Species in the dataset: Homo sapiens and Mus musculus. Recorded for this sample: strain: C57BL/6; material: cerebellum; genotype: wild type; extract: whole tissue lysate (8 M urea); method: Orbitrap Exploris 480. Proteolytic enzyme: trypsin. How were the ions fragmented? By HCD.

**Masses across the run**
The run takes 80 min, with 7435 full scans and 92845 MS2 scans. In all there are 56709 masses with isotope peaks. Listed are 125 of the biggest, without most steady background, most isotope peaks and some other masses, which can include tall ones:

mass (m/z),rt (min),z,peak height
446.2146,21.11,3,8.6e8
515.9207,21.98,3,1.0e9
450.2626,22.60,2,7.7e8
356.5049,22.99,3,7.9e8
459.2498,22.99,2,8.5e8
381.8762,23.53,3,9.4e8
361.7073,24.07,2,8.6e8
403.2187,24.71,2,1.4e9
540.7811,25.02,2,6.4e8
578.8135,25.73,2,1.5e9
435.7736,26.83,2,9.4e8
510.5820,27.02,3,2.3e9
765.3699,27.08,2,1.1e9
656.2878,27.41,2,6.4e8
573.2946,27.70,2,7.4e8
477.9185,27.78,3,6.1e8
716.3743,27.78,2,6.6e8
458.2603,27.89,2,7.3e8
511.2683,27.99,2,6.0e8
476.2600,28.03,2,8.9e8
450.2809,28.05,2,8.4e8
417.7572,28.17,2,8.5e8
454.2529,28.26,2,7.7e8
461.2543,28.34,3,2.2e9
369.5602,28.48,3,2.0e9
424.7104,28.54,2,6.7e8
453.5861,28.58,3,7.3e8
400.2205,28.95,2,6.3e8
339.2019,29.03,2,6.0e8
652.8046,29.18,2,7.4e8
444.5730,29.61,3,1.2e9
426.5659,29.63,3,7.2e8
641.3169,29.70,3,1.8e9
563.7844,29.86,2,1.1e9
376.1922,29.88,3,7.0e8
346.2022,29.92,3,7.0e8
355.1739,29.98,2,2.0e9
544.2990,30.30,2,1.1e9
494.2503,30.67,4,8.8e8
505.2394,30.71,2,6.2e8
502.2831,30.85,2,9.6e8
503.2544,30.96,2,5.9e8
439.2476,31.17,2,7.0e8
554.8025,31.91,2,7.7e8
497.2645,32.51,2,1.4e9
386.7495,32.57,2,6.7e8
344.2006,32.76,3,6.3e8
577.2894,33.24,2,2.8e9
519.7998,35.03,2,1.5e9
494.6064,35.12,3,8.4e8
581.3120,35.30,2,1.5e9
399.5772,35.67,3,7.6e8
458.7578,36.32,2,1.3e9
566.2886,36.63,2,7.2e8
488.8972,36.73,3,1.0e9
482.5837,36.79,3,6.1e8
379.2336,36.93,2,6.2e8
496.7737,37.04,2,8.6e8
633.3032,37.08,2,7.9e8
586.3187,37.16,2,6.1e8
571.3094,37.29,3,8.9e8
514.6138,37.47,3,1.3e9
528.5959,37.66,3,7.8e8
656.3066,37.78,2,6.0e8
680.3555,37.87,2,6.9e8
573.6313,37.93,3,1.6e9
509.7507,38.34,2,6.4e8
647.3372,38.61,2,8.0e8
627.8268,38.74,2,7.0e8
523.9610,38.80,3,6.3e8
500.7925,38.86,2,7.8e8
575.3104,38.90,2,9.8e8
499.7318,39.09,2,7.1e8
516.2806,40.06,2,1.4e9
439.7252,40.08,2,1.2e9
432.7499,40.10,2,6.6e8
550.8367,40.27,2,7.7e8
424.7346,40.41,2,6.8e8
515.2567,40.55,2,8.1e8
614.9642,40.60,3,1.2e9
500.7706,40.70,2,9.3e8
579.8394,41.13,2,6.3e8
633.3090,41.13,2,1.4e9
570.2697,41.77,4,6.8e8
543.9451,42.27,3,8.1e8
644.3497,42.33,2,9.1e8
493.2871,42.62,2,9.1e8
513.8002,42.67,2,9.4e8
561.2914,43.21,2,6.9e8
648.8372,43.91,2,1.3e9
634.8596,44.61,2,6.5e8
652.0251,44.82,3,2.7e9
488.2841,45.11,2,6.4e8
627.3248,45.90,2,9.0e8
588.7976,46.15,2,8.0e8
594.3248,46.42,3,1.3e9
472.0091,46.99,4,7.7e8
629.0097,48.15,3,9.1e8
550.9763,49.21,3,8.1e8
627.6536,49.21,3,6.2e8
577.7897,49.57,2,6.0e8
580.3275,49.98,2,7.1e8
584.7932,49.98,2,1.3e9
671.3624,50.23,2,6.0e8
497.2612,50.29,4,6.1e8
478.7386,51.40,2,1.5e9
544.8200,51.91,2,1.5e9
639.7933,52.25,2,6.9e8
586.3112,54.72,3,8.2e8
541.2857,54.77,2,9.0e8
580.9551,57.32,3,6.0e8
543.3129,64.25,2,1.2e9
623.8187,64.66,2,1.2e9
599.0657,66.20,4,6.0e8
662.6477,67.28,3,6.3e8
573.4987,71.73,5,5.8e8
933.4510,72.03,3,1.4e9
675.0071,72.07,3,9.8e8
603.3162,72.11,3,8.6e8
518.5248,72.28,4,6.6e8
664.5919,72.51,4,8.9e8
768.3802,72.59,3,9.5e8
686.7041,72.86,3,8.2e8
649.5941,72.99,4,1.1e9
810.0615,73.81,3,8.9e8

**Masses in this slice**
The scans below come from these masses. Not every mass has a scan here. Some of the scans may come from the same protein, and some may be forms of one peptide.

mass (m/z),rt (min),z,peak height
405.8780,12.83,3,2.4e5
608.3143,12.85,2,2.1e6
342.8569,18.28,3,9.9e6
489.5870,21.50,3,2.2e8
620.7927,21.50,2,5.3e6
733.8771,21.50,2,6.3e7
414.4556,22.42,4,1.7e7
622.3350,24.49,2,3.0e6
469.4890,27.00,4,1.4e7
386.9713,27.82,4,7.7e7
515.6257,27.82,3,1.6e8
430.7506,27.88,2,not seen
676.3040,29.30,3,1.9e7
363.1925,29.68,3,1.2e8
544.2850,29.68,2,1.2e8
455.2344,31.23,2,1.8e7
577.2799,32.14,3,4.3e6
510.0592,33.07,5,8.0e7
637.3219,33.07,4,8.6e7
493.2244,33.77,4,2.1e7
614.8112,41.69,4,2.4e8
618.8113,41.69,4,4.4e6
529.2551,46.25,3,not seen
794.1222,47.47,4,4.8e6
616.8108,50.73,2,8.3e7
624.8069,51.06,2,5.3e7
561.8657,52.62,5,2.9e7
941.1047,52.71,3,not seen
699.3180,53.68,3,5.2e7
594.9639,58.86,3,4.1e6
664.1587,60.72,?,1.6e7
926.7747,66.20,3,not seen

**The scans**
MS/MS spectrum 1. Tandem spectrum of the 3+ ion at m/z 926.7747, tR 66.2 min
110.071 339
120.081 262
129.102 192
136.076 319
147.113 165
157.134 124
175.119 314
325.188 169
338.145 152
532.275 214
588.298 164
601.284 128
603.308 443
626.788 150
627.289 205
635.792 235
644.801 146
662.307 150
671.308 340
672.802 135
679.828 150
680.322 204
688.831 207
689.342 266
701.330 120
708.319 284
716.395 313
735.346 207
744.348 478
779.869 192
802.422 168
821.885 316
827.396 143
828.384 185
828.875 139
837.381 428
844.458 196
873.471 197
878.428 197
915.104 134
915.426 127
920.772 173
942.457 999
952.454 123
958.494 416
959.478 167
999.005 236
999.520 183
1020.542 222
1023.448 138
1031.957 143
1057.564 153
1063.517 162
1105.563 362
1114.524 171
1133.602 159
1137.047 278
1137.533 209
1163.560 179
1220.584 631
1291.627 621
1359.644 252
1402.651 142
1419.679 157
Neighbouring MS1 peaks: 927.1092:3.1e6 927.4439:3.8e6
Top candidate: EAHDAFRSSLSSAQADFNQLAELDR
P(correct): 0.99
Could also be: none
Peak assignments:
ion	m/z
immonium H	110.071
immonium F	120.081
y1	175.119
b3	338.145
y4	532.275
b11²⁺	601.284
y5	603.308
b12-H2O²⁺	635.792
b12²⁺	644.801
b13-H2O²⁺	671.308
b13²⁺	680.322
y12-H2O²⁺	701.330
y6	716.395
b14-H2O²⁺	735.346
b14²⁺	744.348
b15²⁺	779.869
b16-H2O²⁺	828.384
b16-NH3²⁺	828.875
b16²⁺	837.381
y7	844.458
precursor-H2O³⁺	920.772
y8	958.494
b19-NH3²⁺	1023.448
b19²⁺	1031.957
y9	1105.563
b10	1114.524
y21²⁺	1163.560
y10	1220.584
y11	1291.627
b13	1359.644
y12-NH3	1402.651
y12	1419.679

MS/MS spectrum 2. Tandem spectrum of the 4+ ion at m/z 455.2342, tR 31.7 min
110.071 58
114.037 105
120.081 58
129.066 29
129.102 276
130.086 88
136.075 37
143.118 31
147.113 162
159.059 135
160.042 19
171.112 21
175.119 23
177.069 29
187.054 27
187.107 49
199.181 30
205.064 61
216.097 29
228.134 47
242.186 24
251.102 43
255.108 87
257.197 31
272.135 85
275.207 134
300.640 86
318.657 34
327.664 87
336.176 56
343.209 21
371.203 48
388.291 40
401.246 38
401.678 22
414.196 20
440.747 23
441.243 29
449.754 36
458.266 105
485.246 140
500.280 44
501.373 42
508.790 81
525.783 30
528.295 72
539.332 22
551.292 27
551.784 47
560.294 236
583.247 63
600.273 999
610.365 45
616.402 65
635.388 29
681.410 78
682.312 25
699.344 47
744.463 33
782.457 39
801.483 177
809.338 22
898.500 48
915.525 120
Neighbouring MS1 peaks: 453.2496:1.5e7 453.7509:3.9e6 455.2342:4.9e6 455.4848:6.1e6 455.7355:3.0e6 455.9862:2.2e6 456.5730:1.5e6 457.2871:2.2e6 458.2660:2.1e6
Top candidate: DRVNDVCTNGQDLIKK
P(correct): 0.99
Could also be: none
Peak assignments:
ion	m/z
y1-H2O	129.102
y1-NH3	130.086
y1	147.113
int CT-CO	177.069
int CT-H2O	187.054
int CT	205.064
int TN	216.097
int IK	242.186
b2-NH3	255.108
y2-H2O	257.197
b2	272.135
y2	275.207
b5²⁺	300.640
a3	343.209
b3	371.203
y3	388.291
y7²⁺	401.246
b7²⁺	401.678
int GQDL	414.196
y8-NH3²⁺	449.754
y8²⁺	458.266
b4	485.246
y9-NH3²⁺	500.280
y4	501.373
y9²⁺	508.790
y10-H2O²⁺	551.292
y10-NH3²⁺	551.784
y10²⁺	560.294
b5-NH3	583.247
b5	600.273
y5	616.402
b6-NH3	682.312
b6	699.344
y6	744.463
y7	801.483
y8-NH3	898.500
y8	915.525

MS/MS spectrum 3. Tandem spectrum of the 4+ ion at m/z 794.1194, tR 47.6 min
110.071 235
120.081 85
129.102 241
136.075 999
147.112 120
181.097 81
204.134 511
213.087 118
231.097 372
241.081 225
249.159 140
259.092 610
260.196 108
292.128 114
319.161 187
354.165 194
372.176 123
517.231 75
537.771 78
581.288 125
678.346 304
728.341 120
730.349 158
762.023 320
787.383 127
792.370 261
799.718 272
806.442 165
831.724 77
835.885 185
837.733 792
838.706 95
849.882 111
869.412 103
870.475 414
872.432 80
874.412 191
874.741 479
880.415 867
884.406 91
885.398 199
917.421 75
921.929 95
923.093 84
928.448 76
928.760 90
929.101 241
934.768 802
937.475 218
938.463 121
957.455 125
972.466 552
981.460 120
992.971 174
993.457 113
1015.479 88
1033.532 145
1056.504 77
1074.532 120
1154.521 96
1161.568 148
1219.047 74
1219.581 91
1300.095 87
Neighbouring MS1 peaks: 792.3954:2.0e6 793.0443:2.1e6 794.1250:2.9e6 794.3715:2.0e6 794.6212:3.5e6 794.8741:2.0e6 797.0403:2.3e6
Top candidate: EELYQNLTREQADYC[Carbamidomethyl]VSHMKPYVDGK
P(correct): 0.99
Could also be: none
Peak assignments:
ion	m/z
immonium H	110.071
y1-H2O	129.102
immonium Y	136.075
y1	147.112
y2	204.134
a2	231.097
b2-H2O	241.081
b2	259.092
int YQ	292.128
y3	319.161
b3-H2O	354.165
b3	372.176
b4-H2O	517.231
y9²⁺	537.771
y5	581.288
y6	678.346
y18³⁺	728.341
y19³⁺	762.023
y13²⁺	792.370
y20³⁺	799.718
y7	806.442
y21³⁺	837.733
y14²⁺	849.882
y22³⁺	880.415
y15²⁺	885.398
y23³⁺	934.768
y8	937.475
y24³⁺	972.466
y25³⁺	1015.479
y9	1074.532
y10	1161.568

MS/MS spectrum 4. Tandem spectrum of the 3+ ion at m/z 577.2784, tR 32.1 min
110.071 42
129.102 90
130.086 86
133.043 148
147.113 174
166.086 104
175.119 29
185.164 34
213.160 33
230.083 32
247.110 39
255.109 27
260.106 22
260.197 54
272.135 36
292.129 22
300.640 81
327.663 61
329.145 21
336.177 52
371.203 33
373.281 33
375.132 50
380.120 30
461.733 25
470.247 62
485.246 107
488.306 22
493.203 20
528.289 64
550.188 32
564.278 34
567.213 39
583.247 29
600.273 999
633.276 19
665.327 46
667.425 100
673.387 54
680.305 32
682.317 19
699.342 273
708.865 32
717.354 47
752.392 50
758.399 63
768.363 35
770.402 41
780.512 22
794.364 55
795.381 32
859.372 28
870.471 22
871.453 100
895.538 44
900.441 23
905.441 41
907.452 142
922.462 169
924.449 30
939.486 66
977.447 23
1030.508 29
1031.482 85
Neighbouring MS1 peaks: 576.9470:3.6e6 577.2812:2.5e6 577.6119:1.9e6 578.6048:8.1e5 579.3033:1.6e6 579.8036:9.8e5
Against scan 2, the neutral mass is about 88.09 Da lighter. Recurring here: scan 2's b2, b3, b4, b5, b5²⁺, b6 and y1.
Top candidate: DRVNDVC[Carbamidomethyl]TN[Ammonia-loss]GQDLIK
P(correct): 0.75
Could also be: none
Peak assignments:
ion	m/z
y1-H2O	129.102
y1-NH3	130.086
immonium C(cam)	133.043
y1	147.113
b2-NH3	255.109
int VC[Carbamidomethyl]	260.106
y2	260.197
b2	272.135
b5-NH3²⁺	292.129
b5²⁺	300.640
int VND	329.145
b3	371.203
y3	373.281
int DVC[Carbamidomethyl]	375.132
b4	485.246
y4	488.306
b5-NH3	583.247
b5	600.273
y6	673.387
b6-NH3	682.317
b6	699.342
y7-H2O	752.392
y7	770.402
b7	859.372
y8	871.453
y9	1031.482

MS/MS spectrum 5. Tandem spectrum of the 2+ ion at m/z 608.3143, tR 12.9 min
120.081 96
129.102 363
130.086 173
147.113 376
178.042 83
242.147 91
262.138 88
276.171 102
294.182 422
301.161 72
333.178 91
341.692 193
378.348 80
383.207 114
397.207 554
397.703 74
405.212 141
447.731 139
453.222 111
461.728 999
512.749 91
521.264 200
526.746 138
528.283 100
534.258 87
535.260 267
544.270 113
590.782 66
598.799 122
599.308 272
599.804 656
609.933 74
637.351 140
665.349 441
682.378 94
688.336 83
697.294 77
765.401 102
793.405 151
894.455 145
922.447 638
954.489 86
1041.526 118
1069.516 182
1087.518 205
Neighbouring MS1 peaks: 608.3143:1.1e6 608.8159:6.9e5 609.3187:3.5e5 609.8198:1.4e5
Top candidate: SGRLNHQEFK
P(correct): 0.99
Could also be: none
Peak assignments:
ion	m/z
immonium F	120.081
y1-H2O	129.102
y1-NH3	130.086
y1	147.113
y2-H2O	276.171
y2	294.182
b3	301.161
b6²⁺	333.178
b7²⁺	397.207
y3-H2O	405.212
b8²⁺	461.728
b9-NH3²⁺	526.746
b5	528.283
y4-NH3	534.258
b9²⁺	535.260
precursor-H2O²⁺	599.308
precursor-NH3²⁺	599.804
a6	637.351
b6	665.349
y5	688.336
b7	793.405
a8	894.455
b8	922.447
a9	1041.526
b9	1069.516

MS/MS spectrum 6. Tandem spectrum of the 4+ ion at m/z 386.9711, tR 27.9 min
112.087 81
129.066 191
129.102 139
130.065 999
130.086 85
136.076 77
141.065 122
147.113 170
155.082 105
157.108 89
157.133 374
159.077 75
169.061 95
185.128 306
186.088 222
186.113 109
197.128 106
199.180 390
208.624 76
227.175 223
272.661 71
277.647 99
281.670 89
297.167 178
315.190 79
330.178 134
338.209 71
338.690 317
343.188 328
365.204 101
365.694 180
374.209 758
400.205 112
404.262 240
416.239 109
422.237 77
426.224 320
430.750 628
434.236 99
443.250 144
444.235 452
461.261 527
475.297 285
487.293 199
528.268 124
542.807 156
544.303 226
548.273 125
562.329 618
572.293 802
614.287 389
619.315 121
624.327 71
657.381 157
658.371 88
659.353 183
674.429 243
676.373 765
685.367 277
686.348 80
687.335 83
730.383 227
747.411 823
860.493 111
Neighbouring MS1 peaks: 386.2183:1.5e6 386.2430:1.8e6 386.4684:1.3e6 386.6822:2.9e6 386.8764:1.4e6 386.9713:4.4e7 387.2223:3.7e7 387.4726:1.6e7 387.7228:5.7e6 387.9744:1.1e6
Top candidate: RWTQLLANSATRK
P(correct): 0.99
Could also be: none
Peak assignments:
ion	m/z
immonium R-NH3	112.087
y1-H2O	129.102
y1-NH3	130.086
int SA-H2O	141.065
y1	147.113
int LA-CO	157.133
int SA	159.077
int LA	185.128
int AN	186.088
int LL-CO	199.180
int LL	227.175
y5-H2O²⁺	272.661
b4-H2O²⁺	277.647
y5²⁺	281.670
a2	315.190
y6-NH3²⁺	330.178
y6²⁺	338.690
b2	343.188
y7-H2O²⁺	365.204
y7-NH3²⁺	365.694
y7²⁺	374.209
y3	404.262
a3	416.239
y8-NH3²⁺	422.237
b3-H2O	426.224
y8²⁺	430.750
b3	444.235
y4	475.297
y9²⁺	487.293
y10-NH3²⁺	542.807
y5	562.329
b4	572.293
y6-NH3	659.353
y6	676.373
y7-NH3	730.383
y7	747.411
y8	860.493

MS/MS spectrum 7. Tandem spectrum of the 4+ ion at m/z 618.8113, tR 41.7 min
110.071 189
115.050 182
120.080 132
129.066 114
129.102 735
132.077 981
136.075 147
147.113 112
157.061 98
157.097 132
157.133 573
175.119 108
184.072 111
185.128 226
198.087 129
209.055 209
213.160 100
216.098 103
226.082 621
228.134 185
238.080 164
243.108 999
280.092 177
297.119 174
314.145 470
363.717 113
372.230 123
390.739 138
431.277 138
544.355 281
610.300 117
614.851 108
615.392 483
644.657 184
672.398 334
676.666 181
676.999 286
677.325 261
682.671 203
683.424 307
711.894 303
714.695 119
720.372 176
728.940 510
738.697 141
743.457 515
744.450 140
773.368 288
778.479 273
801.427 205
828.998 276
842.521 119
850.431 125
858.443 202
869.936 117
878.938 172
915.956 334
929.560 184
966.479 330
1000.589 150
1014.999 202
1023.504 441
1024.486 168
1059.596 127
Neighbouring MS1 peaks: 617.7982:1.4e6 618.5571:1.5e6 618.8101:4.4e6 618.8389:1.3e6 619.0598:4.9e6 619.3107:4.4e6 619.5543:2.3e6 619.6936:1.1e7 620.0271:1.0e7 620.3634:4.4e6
Top candidate: NQALNTDNYGH[Oxidation]DLASVQALQRK
P(correct): 0.55
Could also be: none
Peak assignments:
ion	m/z
immonium H	110.071
y1-H2O	129.102
immonium Y	136.075
y1	147.113
int AL-CO	157.133
int AL	185.128
int NT-H2O	198.087
int NT	216.098
b2-NH3	226.082
int LN	228.134
b2	243.108
b3-NH3	297.119
b3	314.145
y6-NH3²⁺	363.717
y6²⁺	372.230
y3	431.277
y4	544.355
y11²⁺	614.851
y5	615.392
y17³⁺	644.657
y18³⁺	682.671
y19³⁺	720.372
y6	743.457
y14²⁺	801.427
y7	842.521
y15²⁺	858.443
y16²⁺	915.956
y8	929.560
y17²⁺	966.479
y9	1000.589
y18-NH3²⁺	1014.999
y18²⁺	1023.504

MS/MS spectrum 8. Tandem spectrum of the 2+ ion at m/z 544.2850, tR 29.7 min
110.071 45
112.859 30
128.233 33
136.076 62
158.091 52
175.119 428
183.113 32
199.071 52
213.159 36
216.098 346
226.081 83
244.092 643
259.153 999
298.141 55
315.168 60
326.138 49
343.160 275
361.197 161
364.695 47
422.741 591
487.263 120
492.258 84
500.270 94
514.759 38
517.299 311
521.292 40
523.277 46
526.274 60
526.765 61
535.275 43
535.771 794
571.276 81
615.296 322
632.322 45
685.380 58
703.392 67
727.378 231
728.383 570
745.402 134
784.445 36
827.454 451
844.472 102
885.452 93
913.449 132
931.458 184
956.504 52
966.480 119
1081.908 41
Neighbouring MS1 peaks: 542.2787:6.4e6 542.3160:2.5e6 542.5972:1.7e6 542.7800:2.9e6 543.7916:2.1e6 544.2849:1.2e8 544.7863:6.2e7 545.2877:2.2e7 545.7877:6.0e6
Top candidate: NEVLDRWR
P(correct): 0.99
Could also be: none
Peak assignments:
ion	m/z
y1-NH3	158.091
y1	175.119
int VL	213.159
a2	216.098
b2-H2O	226.081
b2	244.092
a3	315.168
b3-NH3	326.138
b3	343.160
y2	361.197
y5-NH3²⁺	364.695
y6²⁺	422.741
y7²⁺	487.263
y3-NH3	500.270
y3	517.299
precursor-H2O²⁺	535.275
precursor-NH3²⁺	535.771
b5	571.276
y4-NH3	615.296
y4	632.322
b6	727.378
y5-NH3	728.383
y5	745.402
y6-NH3	827.454
y6	844.472
a7	885.452
b7	913.449
y7-NH3	956.504

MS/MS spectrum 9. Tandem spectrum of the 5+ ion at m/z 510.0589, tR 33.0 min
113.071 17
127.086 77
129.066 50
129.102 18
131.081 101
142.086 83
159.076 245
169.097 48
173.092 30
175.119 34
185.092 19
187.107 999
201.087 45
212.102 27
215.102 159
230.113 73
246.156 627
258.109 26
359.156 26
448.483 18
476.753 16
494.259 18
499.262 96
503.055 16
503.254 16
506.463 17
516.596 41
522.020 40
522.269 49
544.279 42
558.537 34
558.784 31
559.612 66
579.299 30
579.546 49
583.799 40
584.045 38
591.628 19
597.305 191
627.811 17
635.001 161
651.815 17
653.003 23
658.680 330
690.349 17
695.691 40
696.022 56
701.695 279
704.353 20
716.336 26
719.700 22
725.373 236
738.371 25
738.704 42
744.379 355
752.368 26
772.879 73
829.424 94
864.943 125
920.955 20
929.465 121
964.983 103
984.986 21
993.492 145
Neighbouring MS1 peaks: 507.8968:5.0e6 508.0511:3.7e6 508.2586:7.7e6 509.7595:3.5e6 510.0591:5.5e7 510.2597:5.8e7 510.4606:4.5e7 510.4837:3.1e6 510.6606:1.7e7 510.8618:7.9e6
Top candidate: DVTGAEALLERHQEHRTEIDAR
P(correct): 0.99
Could also be: none
Peak assignments:
ion	m/z
int GA	129.066
int TG-CO	131.081
int TG	159.076
int AE-CO	173.092
y1	175.119
a2	187.107
int AE	201.087
int TGA-H2O	212.102
b2	215.102
int TGA	230.113
y2	246.156
int QE	258.109
int TGAE	359.156
y8²⁺	499.262
y12³⁺	516.596
y13³⁺	559.612
y14³⁺	597.305
y10²⁺	627.811
y15³⁺	635.001
y16³⁺	658.680
y17³⁺	701.695
y6	704.353
y18³⁺	725.373
y19³⁺	744.379

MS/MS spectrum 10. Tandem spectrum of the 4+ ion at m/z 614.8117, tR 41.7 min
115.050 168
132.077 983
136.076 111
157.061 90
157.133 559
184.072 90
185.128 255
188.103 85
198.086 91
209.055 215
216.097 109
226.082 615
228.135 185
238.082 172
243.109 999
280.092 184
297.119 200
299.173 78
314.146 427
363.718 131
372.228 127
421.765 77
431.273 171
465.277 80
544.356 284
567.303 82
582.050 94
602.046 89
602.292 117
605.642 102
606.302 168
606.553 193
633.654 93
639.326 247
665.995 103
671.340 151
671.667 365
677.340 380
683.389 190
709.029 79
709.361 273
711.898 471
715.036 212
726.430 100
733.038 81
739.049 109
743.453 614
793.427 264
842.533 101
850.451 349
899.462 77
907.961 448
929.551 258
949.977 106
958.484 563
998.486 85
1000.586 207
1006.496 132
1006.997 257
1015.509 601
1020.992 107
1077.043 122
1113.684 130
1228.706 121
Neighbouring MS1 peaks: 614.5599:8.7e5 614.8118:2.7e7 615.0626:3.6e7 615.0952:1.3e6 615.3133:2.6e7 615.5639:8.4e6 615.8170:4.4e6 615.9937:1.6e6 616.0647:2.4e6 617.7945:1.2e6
Top candidate: NQALNTDNYGHDLASVQALQRK
P(correct): 0.99
Could also be: none
Peak assignments:
ion	m/z
immonium Y	136.076
int AL-CO	157.133
int AL	185.128
int NT-CO	188.103
int NT-H2O	198.086
int NT	216.097
b2-NH3	226.082
int LN	228.135
b2	243.109
b3-NH3	297.119
int ALN	299.173
b3	314.146
y6-NH3²⁺	363.718
y6²⁺	372.228
y7²⁺	421.765
y3	431.273
y8²⁺	465.277
y4	544.356
y15³⁺	567.303
y16³⁺	605.642
y17³⁺	639.326
y18³⁺	677.340
y12²⁺	683.389
y13²⁺	711.898
y19³⁺	715.036
y6-NH3	726.430
y6	743.453
y14²⁺	793.427
y7	842.533
y15²⁺	850.451
y16-NH3²⁺	899.462
y16²⁺	907.961
y8	929.551
y17-NH3²⁺	949.977
y17²⁺	958.484
y9	1000.586
y18-H2O²⁺	1006.496
y18-NH3²⁺	1006.997
y18²⁺	1015.509
y10	1113.684
y11	1228.706

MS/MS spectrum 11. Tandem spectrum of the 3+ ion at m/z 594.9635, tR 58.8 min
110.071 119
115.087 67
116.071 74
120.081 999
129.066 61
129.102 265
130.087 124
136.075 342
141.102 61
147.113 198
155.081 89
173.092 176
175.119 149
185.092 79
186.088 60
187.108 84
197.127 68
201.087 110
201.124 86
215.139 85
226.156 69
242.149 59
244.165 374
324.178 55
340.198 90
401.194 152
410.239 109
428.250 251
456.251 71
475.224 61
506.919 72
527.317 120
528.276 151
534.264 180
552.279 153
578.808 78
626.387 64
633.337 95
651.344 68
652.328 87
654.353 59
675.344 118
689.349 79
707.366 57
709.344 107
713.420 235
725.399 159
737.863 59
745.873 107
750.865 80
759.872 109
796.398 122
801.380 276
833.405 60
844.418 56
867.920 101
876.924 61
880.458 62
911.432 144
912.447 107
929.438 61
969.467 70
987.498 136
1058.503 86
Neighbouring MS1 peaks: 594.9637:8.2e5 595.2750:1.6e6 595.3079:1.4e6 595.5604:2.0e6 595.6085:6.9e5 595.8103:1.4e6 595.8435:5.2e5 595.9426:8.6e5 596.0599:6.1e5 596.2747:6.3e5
Top candidate: no confident match

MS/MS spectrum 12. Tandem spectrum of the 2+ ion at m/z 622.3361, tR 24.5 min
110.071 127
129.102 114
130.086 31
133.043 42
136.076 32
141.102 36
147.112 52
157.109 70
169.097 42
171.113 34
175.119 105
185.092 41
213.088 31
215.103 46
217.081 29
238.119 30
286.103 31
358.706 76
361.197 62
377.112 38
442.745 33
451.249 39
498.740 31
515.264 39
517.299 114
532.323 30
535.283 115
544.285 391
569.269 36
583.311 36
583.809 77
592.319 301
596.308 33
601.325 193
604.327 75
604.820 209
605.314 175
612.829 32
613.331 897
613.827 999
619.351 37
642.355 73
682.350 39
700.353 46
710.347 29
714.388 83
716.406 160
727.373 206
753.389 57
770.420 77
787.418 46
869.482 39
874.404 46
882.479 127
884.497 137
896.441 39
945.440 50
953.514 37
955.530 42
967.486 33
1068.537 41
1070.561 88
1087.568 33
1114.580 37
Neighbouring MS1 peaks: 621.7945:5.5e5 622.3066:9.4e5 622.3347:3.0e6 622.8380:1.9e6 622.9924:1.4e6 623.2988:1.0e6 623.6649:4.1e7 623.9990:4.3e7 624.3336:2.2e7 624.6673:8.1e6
Compared with scan 8, the neutral mass is about 156.10 Da heavier. The peaks in common include that scan's y1, y2 and y3. Moved by the same mass: scan 8's b5 to 727.373 (b6 here).
Top candidate: RNEVLDRWR
P(correct): 0.80
Could also be: none
Peak assignments:
ion	m/z
y1-H2O	157.109
y1	175.119
y2	361.197
y3	517.299
b8²⁺	535.283
y8²⁺	544.285
precursor-H2O²⁺	613.331
precursor-NH3²⁺	613.827
b6-NH3	710.347
b6	727.373
y8	1087.568

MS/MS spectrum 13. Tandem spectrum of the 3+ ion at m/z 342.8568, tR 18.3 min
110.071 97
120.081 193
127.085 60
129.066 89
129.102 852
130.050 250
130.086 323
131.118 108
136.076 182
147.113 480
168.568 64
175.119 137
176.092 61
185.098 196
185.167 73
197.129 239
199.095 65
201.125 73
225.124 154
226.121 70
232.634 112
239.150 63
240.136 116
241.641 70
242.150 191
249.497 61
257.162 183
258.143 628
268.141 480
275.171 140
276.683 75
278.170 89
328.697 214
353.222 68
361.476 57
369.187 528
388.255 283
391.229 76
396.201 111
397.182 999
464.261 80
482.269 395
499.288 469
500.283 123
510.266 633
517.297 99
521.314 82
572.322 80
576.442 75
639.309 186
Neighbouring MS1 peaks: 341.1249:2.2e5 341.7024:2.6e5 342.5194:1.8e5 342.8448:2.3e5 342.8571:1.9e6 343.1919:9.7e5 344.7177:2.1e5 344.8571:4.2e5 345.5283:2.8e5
Top candidate: [Glu->pyro-Glu]-ERELELQK
P(correct): 0.50
Could also be: none
Peak assignments:
ion	m/z
y1-H2O	129.102
y1-NH3	130.086
y1	147.113
b3²⁺	199.095
int LQ	242.150
y2-H2O	257.162
y2-NH3	258.143
b2	268.141
y2	275.171
a3	369.187
y3	388.255
b3	397.182
a4	482.269
y4-H2O	499.288
b4	510.266
y4	517.297
b5	639.309

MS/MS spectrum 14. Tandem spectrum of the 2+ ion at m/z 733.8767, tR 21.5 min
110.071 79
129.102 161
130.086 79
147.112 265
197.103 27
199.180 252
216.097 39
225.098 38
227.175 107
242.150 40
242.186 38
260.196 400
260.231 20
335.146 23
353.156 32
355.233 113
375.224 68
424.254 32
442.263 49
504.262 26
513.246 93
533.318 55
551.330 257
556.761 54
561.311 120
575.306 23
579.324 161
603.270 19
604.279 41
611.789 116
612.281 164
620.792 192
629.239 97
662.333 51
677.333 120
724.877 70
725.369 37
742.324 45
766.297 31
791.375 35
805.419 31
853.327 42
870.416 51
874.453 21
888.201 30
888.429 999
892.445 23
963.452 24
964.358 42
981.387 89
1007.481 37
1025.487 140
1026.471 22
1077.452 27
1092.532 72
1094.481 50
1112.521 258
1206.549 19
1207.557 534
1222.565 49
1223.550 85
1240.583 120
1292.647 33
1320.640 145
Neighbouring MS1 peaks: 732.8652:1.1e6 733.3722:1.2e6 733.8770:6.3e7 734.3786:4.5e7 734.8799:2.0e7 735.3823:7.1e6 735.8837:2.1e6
Top candidate: LIQSHPESAEDLK
P(correct): 0.99
Could also be: none
Peak assignments:
ion	m/z
immonium H	110.071
y1-H2O	129.102
y1-NH3	130.086
y1	147.112
int SH-CO	197.103
a2	199.180
int QS	216.097
int SH	225.098
b2	227.175
int IQ	242.150
y2-H2O	242.186
y2	260.196
int QSH-H2O	335.146
int QSH	353.156
b3	355.233
y3	375.224
b4-H2O	424.254
b4	442.263
y4	504.262
y9²⁺	513.246
a5	551.330
y10²⁺	556.761
b5-H2O	561.311
y5	575.306
b5	579.324
b11²⁺	604.279
y11-H2O²⁺	611.789
y11-NH3²⁺	612.281
y11²⁺	620.792
int PESAED	629.239
y6	662.333
y12²⁺	677.333
precursor-H2O²⁺	724.877
precursor-NH3²⁺	725.369
y7	791.375
b7	805.419
y8-H2O	870.416
y8	888.429
b8	892.445
y9-H2O	1007.481
y9	1025.487
b10	1092.532
y10	1112.521
b11	1207.557
y11-H2O	1222.565
y11-NH3	1223.550
y11	1240.583
a12	1292.647
b12	1320.640

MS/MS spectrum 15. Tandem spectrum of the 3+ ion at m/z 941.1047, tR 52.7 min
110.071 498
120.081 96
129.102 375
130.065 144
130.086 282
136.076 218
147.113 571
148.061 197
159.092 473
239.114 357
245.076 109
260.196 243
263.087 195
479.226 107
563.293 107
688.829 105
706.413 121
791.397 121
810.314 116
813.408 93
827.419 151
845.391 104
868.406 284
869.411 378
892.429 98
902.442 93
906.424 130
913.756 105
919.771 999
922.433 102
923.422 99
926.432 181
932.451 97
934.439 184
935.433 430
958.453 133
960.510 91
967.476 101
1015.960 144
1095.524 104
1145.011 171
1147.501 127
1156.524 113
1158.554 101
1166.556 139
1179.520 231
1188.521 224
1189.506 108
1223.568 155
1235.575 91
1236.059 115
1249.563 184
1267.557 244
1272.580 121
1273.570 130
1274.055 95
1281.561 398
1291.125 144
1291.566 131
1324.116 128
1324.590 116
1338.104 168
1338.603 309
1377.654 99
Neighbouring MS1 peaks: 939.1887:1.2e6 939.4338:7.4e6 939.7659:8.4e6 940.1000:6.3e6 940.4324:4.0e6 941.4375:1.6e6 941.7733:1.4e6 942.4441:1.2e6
Top candidate: LSESHRLHQFFRDM[Oxidation]DDEESWIK
P(correct): 0.90
Could also be: none
Peak assignments:
ion	m/z
immonium H	110.071
immonium F	120.081
y1-H2O	129.102
y1-NH3	130.086
y1	147.113
immonium W	159.092
y2	260.196
y6	791.397
b13²⁺	827.419
b14-NH3²⁺	892.429
y7	906.424
precursor-CH4SO³⁺	919.771
precursor-NH3³⁺	935.433
b15²⁺	958.453
b8	960.510
b16²⁺	1015.960
b18²⁺	1145.011
b19-H2O²⁺	1179.520
b19²⁺	1188.521
b20²⁺	1281.561
b21²⁺	1338.104
b21²⁺ iso1	1338.603

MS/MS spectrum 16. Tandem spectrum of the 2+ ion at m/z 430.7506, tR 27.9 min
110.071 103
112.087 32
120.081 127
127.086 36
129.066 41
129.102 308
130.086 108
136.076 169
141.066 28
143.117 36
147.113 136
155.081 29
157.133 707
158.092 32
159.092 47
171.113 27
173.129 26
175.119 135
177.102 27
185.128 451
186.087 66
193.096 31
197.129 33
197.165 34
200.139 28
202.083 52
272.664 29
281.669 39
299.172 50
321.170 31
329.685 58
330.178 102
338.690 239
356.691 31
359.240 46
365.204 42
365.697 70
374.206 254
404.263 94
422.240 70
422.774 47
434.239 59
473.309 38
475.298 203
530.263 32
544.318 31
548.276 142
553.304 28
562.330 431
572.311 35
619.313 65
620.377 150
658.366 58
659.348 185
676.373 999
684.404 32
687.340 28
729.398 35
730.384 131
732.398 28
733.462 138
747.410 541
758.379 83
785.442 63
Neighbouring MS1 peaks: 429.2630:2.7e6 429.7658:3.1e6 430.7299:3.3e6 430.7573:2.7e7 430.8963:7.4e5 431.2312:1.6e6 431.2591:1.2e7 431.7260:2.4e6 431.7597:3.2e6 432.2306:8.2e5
Against scan 6, the neutral mass is about 684.37 Da lighter. Recurring here: that scan's y3, y4, y5, y5²⁺, y6, y6²⁺, y7 and y7²⁺.
Top candidate: LANSATRK
P(correct): 0.99
Could also be: none
Peak assignments:
ion	m/z
immonium R-NH3	112.087
y1-H2O	129.102
y1-NH3	130.086
y1	147.113
a2	157.133
int AN-CO	158.092
b2	185.128
int AN	186.087
int NS	202.083
y5-H2O²⁺	272.664
y5²⁺	281.669
b3	299.172
y6-H2O²⁺	329.685
y6-NH3²⁺	330.178
y6²⁺	338.690
y7-H2O²⁺	365.204
y7-NH3²⁺	365.697
y7²⁺	374.206
y3	404.263
precursor-NH3²⁺	422.240
y4	475.298
y5-H2O	544.318
y5	562.330
y6-H2O	658.366
y6-NH3	659.348
y6	676.373
y7-H2O	729.398
y7-NH3	730.384
y7	747.410

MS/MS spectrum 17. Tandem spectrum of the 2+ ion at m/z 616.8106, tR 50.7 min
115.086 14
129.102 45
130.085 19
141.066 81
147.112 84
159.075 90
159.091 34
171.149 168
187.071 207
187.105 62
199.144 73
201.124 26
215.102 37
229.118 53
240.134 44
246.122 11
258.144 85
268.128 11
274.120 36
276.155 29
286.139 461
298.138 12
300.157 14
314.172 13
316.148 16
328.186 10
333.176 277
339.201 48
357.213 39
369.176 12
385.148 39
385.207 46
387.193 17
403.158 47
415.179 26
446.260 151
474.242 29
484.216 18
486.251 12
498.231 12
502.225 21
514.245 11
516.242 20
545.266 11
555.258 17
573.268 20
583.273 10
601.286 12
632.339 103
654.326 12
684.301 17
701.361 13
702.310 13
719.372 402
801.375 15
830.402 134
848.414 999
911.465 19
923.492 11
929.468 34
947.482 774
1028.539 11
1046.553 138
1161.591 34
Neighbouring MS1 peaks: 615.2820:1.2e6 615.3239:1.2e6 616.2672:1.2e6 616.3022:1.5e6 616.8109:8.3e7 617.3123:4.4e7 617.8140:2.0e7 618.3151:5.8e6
Top candidate: ADVVESWIGEK
P(correct): 0.99
Could also be: none
Peak assignments:
ion	m/z
y1-H2O	129.102
y1-NH3	130.085
y1	147.112
a2	159.075
immonium W	159.091
int VV-CO	171.149
b2	187.071
int VV	199.144
int VE-CO	201.124
int DV	215.102
int VE	229.118
int SW-CO	246.122
a3	258.144
b3-H2O	268.128
int SW	274.120
y2	276.155
b3	286.139
int IGE	300.157
int DVV	314.172
y3-NH3	316.148
int VVE	328.186
y3	333.176
a4	357.213
int ESW-H2O	385.148
b4	385.207
int ESW	403.158
y4	446.260
y8²⁺	474.242
int VESW	502.225
b5	514.245
int ESWI	516.242
b6-H2O	583.273
b6	601.286
y5	632.339
y6-H2O	701.361
y6	719.372
y7-H2O	830.402
y7	848.414
y8-H2O	929.468
y8	947.482
y9-H2O	1028.539
y9	1046.553

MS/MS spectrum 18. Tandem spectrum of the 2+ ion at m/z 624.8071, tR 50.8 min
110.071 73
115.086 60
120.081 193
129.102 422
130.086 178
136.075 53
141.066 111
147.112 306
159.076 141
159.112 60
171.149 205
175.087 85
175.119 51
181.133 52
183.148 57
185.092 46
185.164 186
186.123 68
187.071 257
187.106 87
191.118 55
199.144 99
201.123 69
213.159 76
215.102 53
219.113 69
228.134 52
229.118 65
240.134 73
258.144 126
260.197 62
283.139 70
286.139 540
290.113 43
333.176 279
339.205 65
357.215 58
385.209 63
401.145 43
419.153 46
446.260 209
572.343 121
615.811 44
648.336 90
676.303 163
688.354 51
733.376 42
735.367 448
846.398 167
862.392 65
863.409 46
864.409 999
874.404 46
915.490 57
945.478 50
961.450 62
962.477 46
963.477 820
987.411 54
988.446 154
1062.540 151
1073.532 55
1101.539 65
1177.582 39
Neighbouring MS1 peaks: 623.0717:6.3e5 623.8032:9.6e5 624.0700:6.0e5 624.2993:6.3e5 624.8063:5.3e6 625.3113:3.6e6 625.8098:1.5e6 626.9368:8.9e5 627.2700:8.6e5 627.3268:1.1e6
Compared with scan 17, this peptide measures about 15.99 Da heavier. Shared peaks include that scan's b2, b3, b4, y1, y3 and y4. Moved by the same mass: scan 17's y5 to 648.336, y6 to 735.367, y7 to 864.409, y8 to 963.477, y9 to 1062.540.
Top candidate: ADVVESW[Oxidation]IGEK
P(correct): 0.90
Could also be: none
Peak assignments:
ion	m/z
y1-H2O	129.102
y1-NH3	130.086
y1	147.112
a2	159.076
int VV-CO	171.149
b2	187.071
int DV-CO	187.106
int VV	199.144
int VE-CO	201.123
int DV	215.102
int VE	229.118
a3	258.144
b3	286.139
int SW[Oxidation]	290.113
y3	333.176
a4	357.215
b4	385.209
int ESW[Oxidation]-H2O	401.145
int ESW[Oxidation]	419.153
y4	446.260
y5	648.336
y6	735.367
y7-H2O	846.398
y7	864.409
y8	963.477
y9	1062.540
y10	1177.582

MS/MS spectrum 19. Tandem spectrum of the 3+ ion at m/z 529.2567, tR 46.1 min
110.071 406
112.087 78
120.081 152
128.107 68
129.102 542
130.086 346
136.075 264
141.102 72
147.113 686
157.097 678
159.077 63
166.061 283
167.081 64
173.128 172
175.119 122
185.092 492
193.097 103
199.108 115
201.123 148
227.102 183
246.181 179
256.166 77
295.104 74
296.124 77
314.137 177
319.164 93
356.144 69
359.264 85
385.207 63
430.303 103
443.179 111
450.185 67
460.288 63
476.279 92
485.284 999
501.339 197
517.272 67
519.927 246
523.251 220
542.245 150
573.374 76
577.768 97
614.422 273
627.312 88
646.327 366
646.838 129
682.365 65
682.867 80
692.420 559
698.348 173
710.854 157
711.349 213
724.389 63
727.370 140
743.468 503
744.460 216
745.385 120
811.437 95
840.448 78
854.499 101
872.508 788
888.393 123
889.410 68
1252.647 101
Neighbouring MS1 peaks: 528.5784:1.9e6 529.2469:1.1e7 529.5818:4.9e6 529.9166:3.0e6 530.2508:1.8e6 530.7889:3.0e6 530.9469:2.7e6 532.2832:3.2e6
Top candidate: [Formyl]-HEGFERDLAALGDK
P(correct): 0.85
Could also be: none
Peak assignments:
ion	m/z
immonium H	110.071
immonium R-NH3	112.087
immonium F	120.081
y1-H2O	129.102
y1-NH3	130.086
y1	147.113
b1	166.061
int LAA	256.166
b2	295.104
y3	319.164
b7²⁺	450.185
precursor-H2O³⁺	523.251
b9²⁺	542.245
b10²⁺	577.768
y12²⁺	646.327
y13²⁺	710.854

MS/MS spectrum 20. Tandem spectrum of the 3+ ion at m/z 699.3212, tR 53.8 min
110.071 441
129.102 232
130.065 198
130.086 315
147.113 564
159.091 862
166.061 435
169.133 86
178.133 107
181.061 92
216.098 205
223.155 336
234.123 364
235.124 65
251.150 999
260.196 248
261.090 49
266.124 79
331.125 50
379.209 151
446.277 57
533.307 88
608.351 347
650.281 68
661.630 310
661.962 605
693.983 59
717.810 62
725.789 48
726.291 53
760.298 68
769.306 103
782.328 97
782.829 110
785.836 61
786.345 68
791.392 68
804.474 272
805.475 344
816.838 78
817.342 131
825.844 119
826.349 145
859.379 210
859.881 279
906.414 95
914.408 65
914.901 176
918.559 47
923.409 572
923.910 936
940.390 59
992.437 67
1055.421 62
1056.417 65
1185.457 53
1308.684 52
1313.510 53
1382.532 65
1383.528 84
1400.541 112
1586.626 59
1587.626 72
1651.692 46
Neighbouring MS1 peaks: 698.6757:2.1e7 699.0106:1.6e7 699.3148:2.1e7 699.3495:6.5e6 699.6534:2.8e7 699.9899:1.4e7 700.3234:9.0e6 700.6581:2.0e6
Against scan 15, the neutral mass is about 725.35 Da lighter. The peaks in common include that scan's y1, y2, y6 and y7. Shifted by that mass, divided by the ion's charge: scan 15's b18²⁺ to 782.328 (b12²⁺ here), b19²⁺ to 825.844 (b13²⁺ here).
Top candidate: LHQFFRDMDDEESWIK
P(correct): 0.99
Could also be: none
Peak assignments:
ion	m/z
immonium H	110.071
y1-H2O	129.102
y1-NH3	130.086
y1	147.113
immonium W	159.091
a2	223.155
b2	251.150
y2	260.196
int HQ	266.124
b3	379.209
y3	446.277
y4	533.307
y15³⁺	661.630
y15³⁺ iso1	661.962
b11²⁺	717.810
b12²⁺	782.328
b12²⁺ iso1	782.829
y6	791.392
b13-H2O²⁺	816.838
b13-H2O²⁺ iso1	817.342
b13²⁺	825.844
b13²⁺ iso1	826.349
y13²⁺	859.379
y13²⁺ iso1	859.881
y7	906.414
y14-H2O²⁺	914.408
y14-NH3²⁺	914.901
y14²⁺	923.409
y14²⁺ iso1	923.910

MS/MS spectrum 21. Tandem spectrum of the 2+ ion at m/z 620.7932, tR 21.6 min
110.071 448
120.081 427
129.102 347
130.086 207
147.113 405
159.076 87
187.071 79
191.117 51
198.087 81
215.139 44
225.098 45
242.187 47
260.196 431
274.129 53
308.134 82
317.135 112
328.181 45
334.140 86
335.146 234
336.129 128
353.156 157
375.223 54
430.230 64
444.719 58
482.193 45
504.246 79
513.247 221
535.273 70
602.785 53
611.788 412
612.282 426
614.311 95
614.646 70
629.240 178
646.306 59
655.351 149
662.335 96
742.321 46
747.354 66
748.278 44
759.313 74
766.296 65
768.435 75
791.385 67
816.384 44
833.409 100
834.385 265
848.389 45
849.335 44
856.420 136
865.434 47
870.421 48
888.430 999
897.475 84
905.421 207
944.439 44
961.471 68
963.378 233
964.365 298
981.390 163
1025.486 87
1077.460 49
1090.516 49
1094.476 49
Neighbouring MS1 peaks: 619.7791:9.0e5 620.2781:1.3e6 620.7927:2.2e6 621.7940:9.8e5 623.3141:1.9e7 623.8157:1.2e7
Compared with scan 14, the neutral mass is about 226.17 Da lighter. The two peak together, so the shorter may have broken off the longer in the ion source. Shared peaks include that scan's y1, y2, y3, y6, y7, y8, y9 and y9²⁺. Moved by the same mass: that scan's b5 to 353.156 (b3 here), b11 to 981.390 (b9 here), b12 to 1094.476 (b10 here).
Top candidate: QSHPESAEDLK
P(correct): 0.99
Could also be: none
Peak assignments:
ion	m/z
immonium H	110.071
y1-H2O	129.102
y1-NH3	130.086
y1	147.113
int SA	159.076
b2-H2O	198.087
int SH	225.098
y2-H2O	242.187
y2	260.196
b3-H2O	335.146
b3-NH3	336.129
b3	353.156
y3	375.223
y8²⁺	444.719
b9-H2O²⁺	482.193
y9-H2O²⁺	504.246
y9²⁺	513.247
precursor-H2O²⁺	611.788
precursor-NH3²⁺	612.282
int PESAED	629.240
y6	662.335
y7	791.385
b8-NH3	849.335
y8-H2O	870.421
y8	888.430
b9-H2O	963.378
b9-NH3	964.365
b9	981.390
y9	1025.486
b10	1094.476

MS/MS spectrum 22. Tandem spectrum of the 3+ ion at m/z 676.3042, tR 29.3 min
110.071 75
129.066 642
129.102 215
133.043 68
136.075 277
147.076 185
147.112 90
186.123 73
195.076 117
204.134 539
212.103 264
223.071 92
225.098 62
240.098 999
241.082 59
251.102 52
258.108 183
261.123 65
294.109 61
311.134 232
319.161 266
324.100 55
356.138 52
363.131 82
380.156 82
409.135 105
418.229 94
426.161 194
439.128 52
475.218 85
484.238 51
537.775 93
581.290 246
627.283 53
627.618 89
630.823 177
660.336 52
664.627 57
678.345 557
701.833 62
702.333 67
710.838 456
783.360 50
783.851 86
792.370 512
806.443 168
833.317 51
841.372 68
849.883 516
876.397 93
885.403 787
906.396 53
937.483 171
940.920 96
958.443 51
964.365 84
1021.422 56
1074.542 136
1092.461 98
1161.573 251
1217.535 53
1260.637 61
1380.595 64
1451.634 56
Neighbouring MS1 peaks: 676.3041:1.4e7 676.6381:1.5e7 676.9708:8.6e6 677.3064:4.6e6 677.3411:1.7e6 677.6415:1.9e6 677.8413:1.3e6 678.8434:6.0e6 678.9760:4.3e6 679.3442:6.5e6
Relative to scan 3, the neutral mass is about 1146.56 Da lighter. The peaks in common include that scan's y7, y8, y9, y9²⁺, y10, y13²⁺, y14²⁺ and y15²⁺.
Top candidate: EQADYC[Carbamidomethyl]VSHMKPYVDGK
P(correct): 0.99
Could also be: none
Peak assignments:
ion	m/z
immonium H	110.071
y1-H2O	129.102
immonium C(cam)	133.043
immonium Y	136.075
y1	147.112
y2-H2O	186.123
y2	204.134
int SH	225.098
b2-H2O	240.098
b2-NH3	241.082
b2	258.108
int PY	261.123
b3-H2O	311.134
y3	319.161
int YC[Carbamidomethyl]	324.100
int SHM	356.138
y4	418.229
b4-H2O	426.161
int DYC[Carbamidomethyl]	439.128
int PYVD	475.218
y9²⁺	537.775
y5	581.290
y11²⁺	630.823
y6-H2O	660.336
y6	678.345
y12-H2O²⁺	701.833
y12-H2O²⁺ iso1	702.333
y12²⁺	710.838
y13-H2O²⁺	783.360
y13-NH3²⁺	783.851
y13²⁺	792.370
y7	806.443
y14-NH3²⁺	841.372
y14²⁺	849.883
y15-H2O²⁺	876.397
y15²⁺	885.403
y8	937.483
y16-NH3²⁺	940.920
y9	1074.542
y10	1161.573
y11	1260.637

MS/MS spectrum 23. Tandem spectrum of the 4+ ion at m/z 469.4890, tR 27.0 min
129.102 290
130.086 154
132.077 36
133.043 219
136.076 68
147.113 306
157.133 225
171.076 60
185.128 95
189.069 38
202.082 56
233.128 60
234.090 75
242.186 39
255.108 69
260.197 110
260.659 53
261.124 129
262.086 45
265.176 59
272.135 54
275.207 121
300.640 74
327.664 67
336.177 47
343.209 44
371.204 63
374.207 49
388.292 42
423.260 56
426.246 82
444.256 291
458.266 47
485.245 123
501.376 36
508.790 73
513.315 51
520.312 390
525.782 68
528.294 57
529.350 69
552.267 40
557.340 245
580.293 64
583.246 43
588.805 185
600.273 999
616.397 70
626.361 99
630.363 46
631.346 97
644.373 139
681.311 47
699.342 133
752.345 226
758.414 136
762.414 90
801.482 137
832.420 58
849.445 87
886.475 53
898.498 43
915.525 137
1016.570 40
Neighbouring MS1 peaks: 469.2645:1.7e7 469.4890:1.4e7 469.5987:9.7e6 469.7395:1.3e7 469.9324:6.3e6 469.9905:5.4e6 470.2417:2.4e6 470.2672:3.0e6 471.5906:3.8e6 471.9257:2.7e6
Against scan 2, the neutral mass is about 57.02 Da heavier. Shared peaks include that scan's y2, y3, y4, y5, y7, y8, y8²⁺ and y9²⁺. Shifted by that mass, divided by the ion's charge: that scan's y10²⁺ to 588.805.
Top candidate: DRVNDVC[Carbamidomethyl]TNGQDLIKK
P(correct): 0.99
Could also be: none
Peak assignments:
ion	m/z
y1-H2O	129.102
y1-NH3	130.086
immonium C(cam)	133.043
y1	147.113
int C[Carbamidomethyl]T-CO	234.090
int IK	242.186
b2-NH3	255.108
int C[Carbamidomethyl]T	262.086
b2	272.135
y2	275.207
b5²⁺	300.640
a3	343.209
b3	371.204
y3	388.292
y8²⁺	458.266
b4	485.245
y4	501.376
y9²⁺	508.790
y10-NH3²⁺	580.293
b5-NH3	583.246
y10²⁺	588.805
b5	600.273
y5	616.397
b6	699.342
y7	801.482
y8-NH3	898.498
y8	915.525
y9	1016.570
Further peaks fit a co-eluting peptide: SRVTLSNQPYIK (3+), giving y2 260.197, y3 423.260, b4 444.256, y4 520.312, b5 557.340, b6 644.373, b7 758.414, y6 762.414, y7 849.445, b8 886.475

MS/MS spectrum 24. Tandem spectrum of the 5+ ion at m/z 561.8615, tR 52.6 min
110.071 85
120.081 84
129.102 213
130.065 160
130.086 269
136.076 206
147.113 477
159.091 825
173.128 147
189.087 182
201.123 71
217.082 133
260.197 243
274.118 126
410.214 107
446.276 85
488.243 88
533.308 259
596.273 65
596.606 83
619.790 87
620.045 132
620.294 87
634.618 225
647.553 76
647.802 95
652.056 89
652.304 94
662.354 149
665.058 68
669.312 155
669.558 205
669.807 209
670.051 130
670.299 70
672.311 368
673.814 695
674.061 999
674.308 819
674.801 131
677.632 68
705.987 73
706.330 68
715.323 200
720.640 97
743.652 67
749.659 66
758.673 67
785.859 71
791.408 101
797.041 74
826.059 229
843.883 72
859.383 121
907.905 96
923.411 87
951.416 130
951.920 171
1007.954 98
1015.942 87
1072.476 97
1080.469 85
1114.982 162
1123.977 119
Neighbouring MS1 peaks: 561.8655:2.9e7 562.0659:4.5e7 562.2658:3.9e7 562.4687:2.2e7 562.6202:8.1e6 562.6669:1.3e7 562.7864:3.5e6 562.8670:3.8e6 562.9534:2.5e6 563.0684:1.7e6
Compared with scan 15, this peptide measures about 16.02 Da lighter. Shared peaks include that scan's y1 and y2. Moved by the same mass, divided by the ion's charge: scan 15's b16²⁺ to 1007.954.
Top candidate: LSESHRLHQFFRDMDDEESWIK
P(correct): 0.90
Could also be: none
Peak assignments:
ion	m/z
immonium H	110.071
immonium F	120.081
y1-H2O	129.102
y1-NH3	130.086
y1	147.113
immonium W	159.091
a2	173.128
b2	201.123
y2	260.197
y3	446.276
y4	533.308
y5	662.354
b16³⁺	672.311
b17³⁺	715.323
y12²⁺	785.859
y18³⁺	797.041
y19³⁺	826.059
y13²⁺	859.383
y14²⁺	923.411
b16²⁺	1007.954
b17²⁺	1072.476

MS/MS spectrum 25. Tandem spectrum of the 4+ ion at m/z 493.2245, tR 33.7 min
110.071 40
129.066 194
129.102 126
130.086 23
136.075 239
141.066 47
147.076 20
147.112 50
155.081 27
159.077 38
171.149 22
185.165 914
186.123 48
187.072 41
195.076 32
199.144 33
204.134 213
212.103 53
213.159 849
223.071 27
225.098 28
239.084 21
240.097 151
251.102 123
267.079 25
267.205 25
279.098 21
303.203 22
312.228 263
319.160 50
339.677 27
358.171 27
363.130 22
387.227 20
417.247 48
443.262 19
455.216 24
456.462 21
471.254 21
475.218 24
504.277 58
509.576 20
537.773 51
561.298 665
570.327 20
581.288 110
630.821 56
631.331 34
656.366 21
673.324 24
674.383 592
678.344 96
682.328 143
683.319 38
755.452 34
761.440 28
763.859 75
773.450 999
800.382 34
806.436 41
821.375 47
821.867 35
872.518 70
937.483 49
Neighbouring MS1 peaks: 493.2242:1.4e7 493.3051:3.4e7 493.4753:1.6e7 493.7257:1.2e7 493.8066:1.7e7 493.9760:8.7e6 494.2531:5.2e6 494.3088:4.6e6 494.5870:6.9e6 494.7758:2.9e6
Against scan 22, the neutral mass is about 57.02 Da lighter. Recurring here: that scan's y2, y3, y5, y6, y7, y8, y9²⁺ and y11²⁺. Shifted by that mass, divided by the ion's charge: that scan's y12²⁺ to 682.328, y13²⁺ to 763.859, y14²⁺ to 821.375.
Top candidate: EQADYCVSHMKPYVDGK
P(correct): 0.99
Could also be: none
Peak assignments:
ion	m/z
immonium H	110.071
y1-H2O	129.102
y1-NH3	130.086
immonium Y	136.075
y1	147.112
y2-H2O	186.123
y2	204.134
b2-H2O	240.097
y3	319.160
y6²⁺	339.677
y12³⁺	455.216
int PYVD	475.218
y13³⁺	509.576
y9²⁺	537.773
y5	581.288
y11²⁺	630.821
y12-H2O²⁺	673.324
y6	678.344
y12²⁺	682.328
y13²⁺	763.859
y7	806.436
y14²⁺	821.375
y8	937.483

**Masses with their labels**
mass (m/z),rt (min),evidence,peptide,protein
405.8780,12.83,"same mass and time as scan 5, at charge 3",SGRLNHQEFK,Sptan1
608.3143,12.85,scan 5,SGRLNHQEFK,Sptan1
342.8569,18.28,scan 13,[Glu->pyro-Glu]-ERELELQK (only a guess),"Sptan1, if the peptide is right"
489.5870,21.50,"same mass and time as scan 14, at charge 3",LIQSHPESAEDLK,Sptan1
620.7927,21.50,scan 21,QSHPESAEDLK,Sptan1
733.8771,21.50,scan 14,LIQSHPESAEDLK,Sptan1
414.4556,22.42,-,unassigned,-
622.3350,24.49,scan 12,RNEVLDRWR (uncertain),"Sptan1, if the peptide is right"
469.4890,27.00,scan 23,DRVNDVC[Carbamidomethyl]TNGQDLIKK,Sptan1
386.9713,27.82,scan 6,RWTQLLANSATRK,Sptan1
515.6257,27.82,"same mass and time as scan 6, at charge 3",RWTQLLANSATRK,Sptan1
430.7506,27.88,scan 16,LANSATRK,Sptan1
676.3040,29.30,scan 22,EQADYC[Carbamidomethyl]VSHMKPYVDGK,Sptan1
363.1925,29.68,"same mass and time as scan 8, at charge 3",NEVLDRWR,Sptan1
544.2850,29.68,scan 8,NEVLDRWR,Sptan1
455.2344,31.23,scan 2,DRVNDVCTNGQDLIKK,Sptan1
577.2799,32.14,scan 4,DRVNDVC[Carbamidomethyl]TN[Ammonia-loss]GQDLIK (uncertain),"Sptan1, if the peptide is right"
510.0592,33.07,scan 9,DVTGAEALLERHQEHRTEIDAR,Sptan1
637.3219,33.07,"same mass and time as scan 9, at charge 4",DVTGAEALLERHQEHRTEIDAR,Sptan1
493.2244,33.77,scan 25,EQADYCVSHMKPYVDGK,Sptan1
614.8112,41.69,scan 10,NQALNTDNYGHDLASVQALQRK,Sptan1
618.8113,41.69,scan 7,NQALNTDNYGH[Oxidation]DLASVQALQRK (uncertain),"Sptan1, if the peptide is right"
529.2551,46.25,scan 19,[Formyl]-HEGFERDLAALGDK,Sptan1
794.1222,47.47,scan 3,EELYQNLTREQADYC[Carbamidomethyl]VSHMKPYVDGK,Sptan1
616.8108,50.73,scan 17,ADVVESWIGEK,Sptan1 (or a close relative)
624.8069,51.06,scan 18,ADVVESW[Oxidation]IGEK,Sptan1 (or a close relative)
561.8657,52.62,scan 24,LSESHRLHQFFRDMDDEESWIK,Sptan1
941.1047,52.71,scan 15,LSESHRLHQFFRDM[Oxidation]DDEESWIK,Sptan1
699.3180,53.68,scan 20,LHQFFRDMDDEESWIK,Sptan1
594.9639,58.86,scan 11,unassigned,-
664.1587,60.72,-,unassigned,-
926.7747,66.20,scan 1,EAHDAFRSSLSSAQADFNQLAELDR,Sptan1

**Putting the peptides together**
- Scans 1, 2, 3, 5, 6, 8, 9, 10, 14, 15, 16, 17, 18, 19, 20, 21, 22, 23, 24 and 25: 16 peptides of Spectrin alpha chain, non-erythrocytic 1 (Sptan1, P16546). These scans cover residues 1253-1288, 1299-1311, 1370-1391, 1527-1534, 1760-1781, 1924-1939, 1985-1995, 2064-2076, 2131-2155, 2340-2349 and 2427-2452 of its 2472 residues. 1 of the peptides could also come from a close relative. Scans 4, 7, 12 and 13 may belong here too.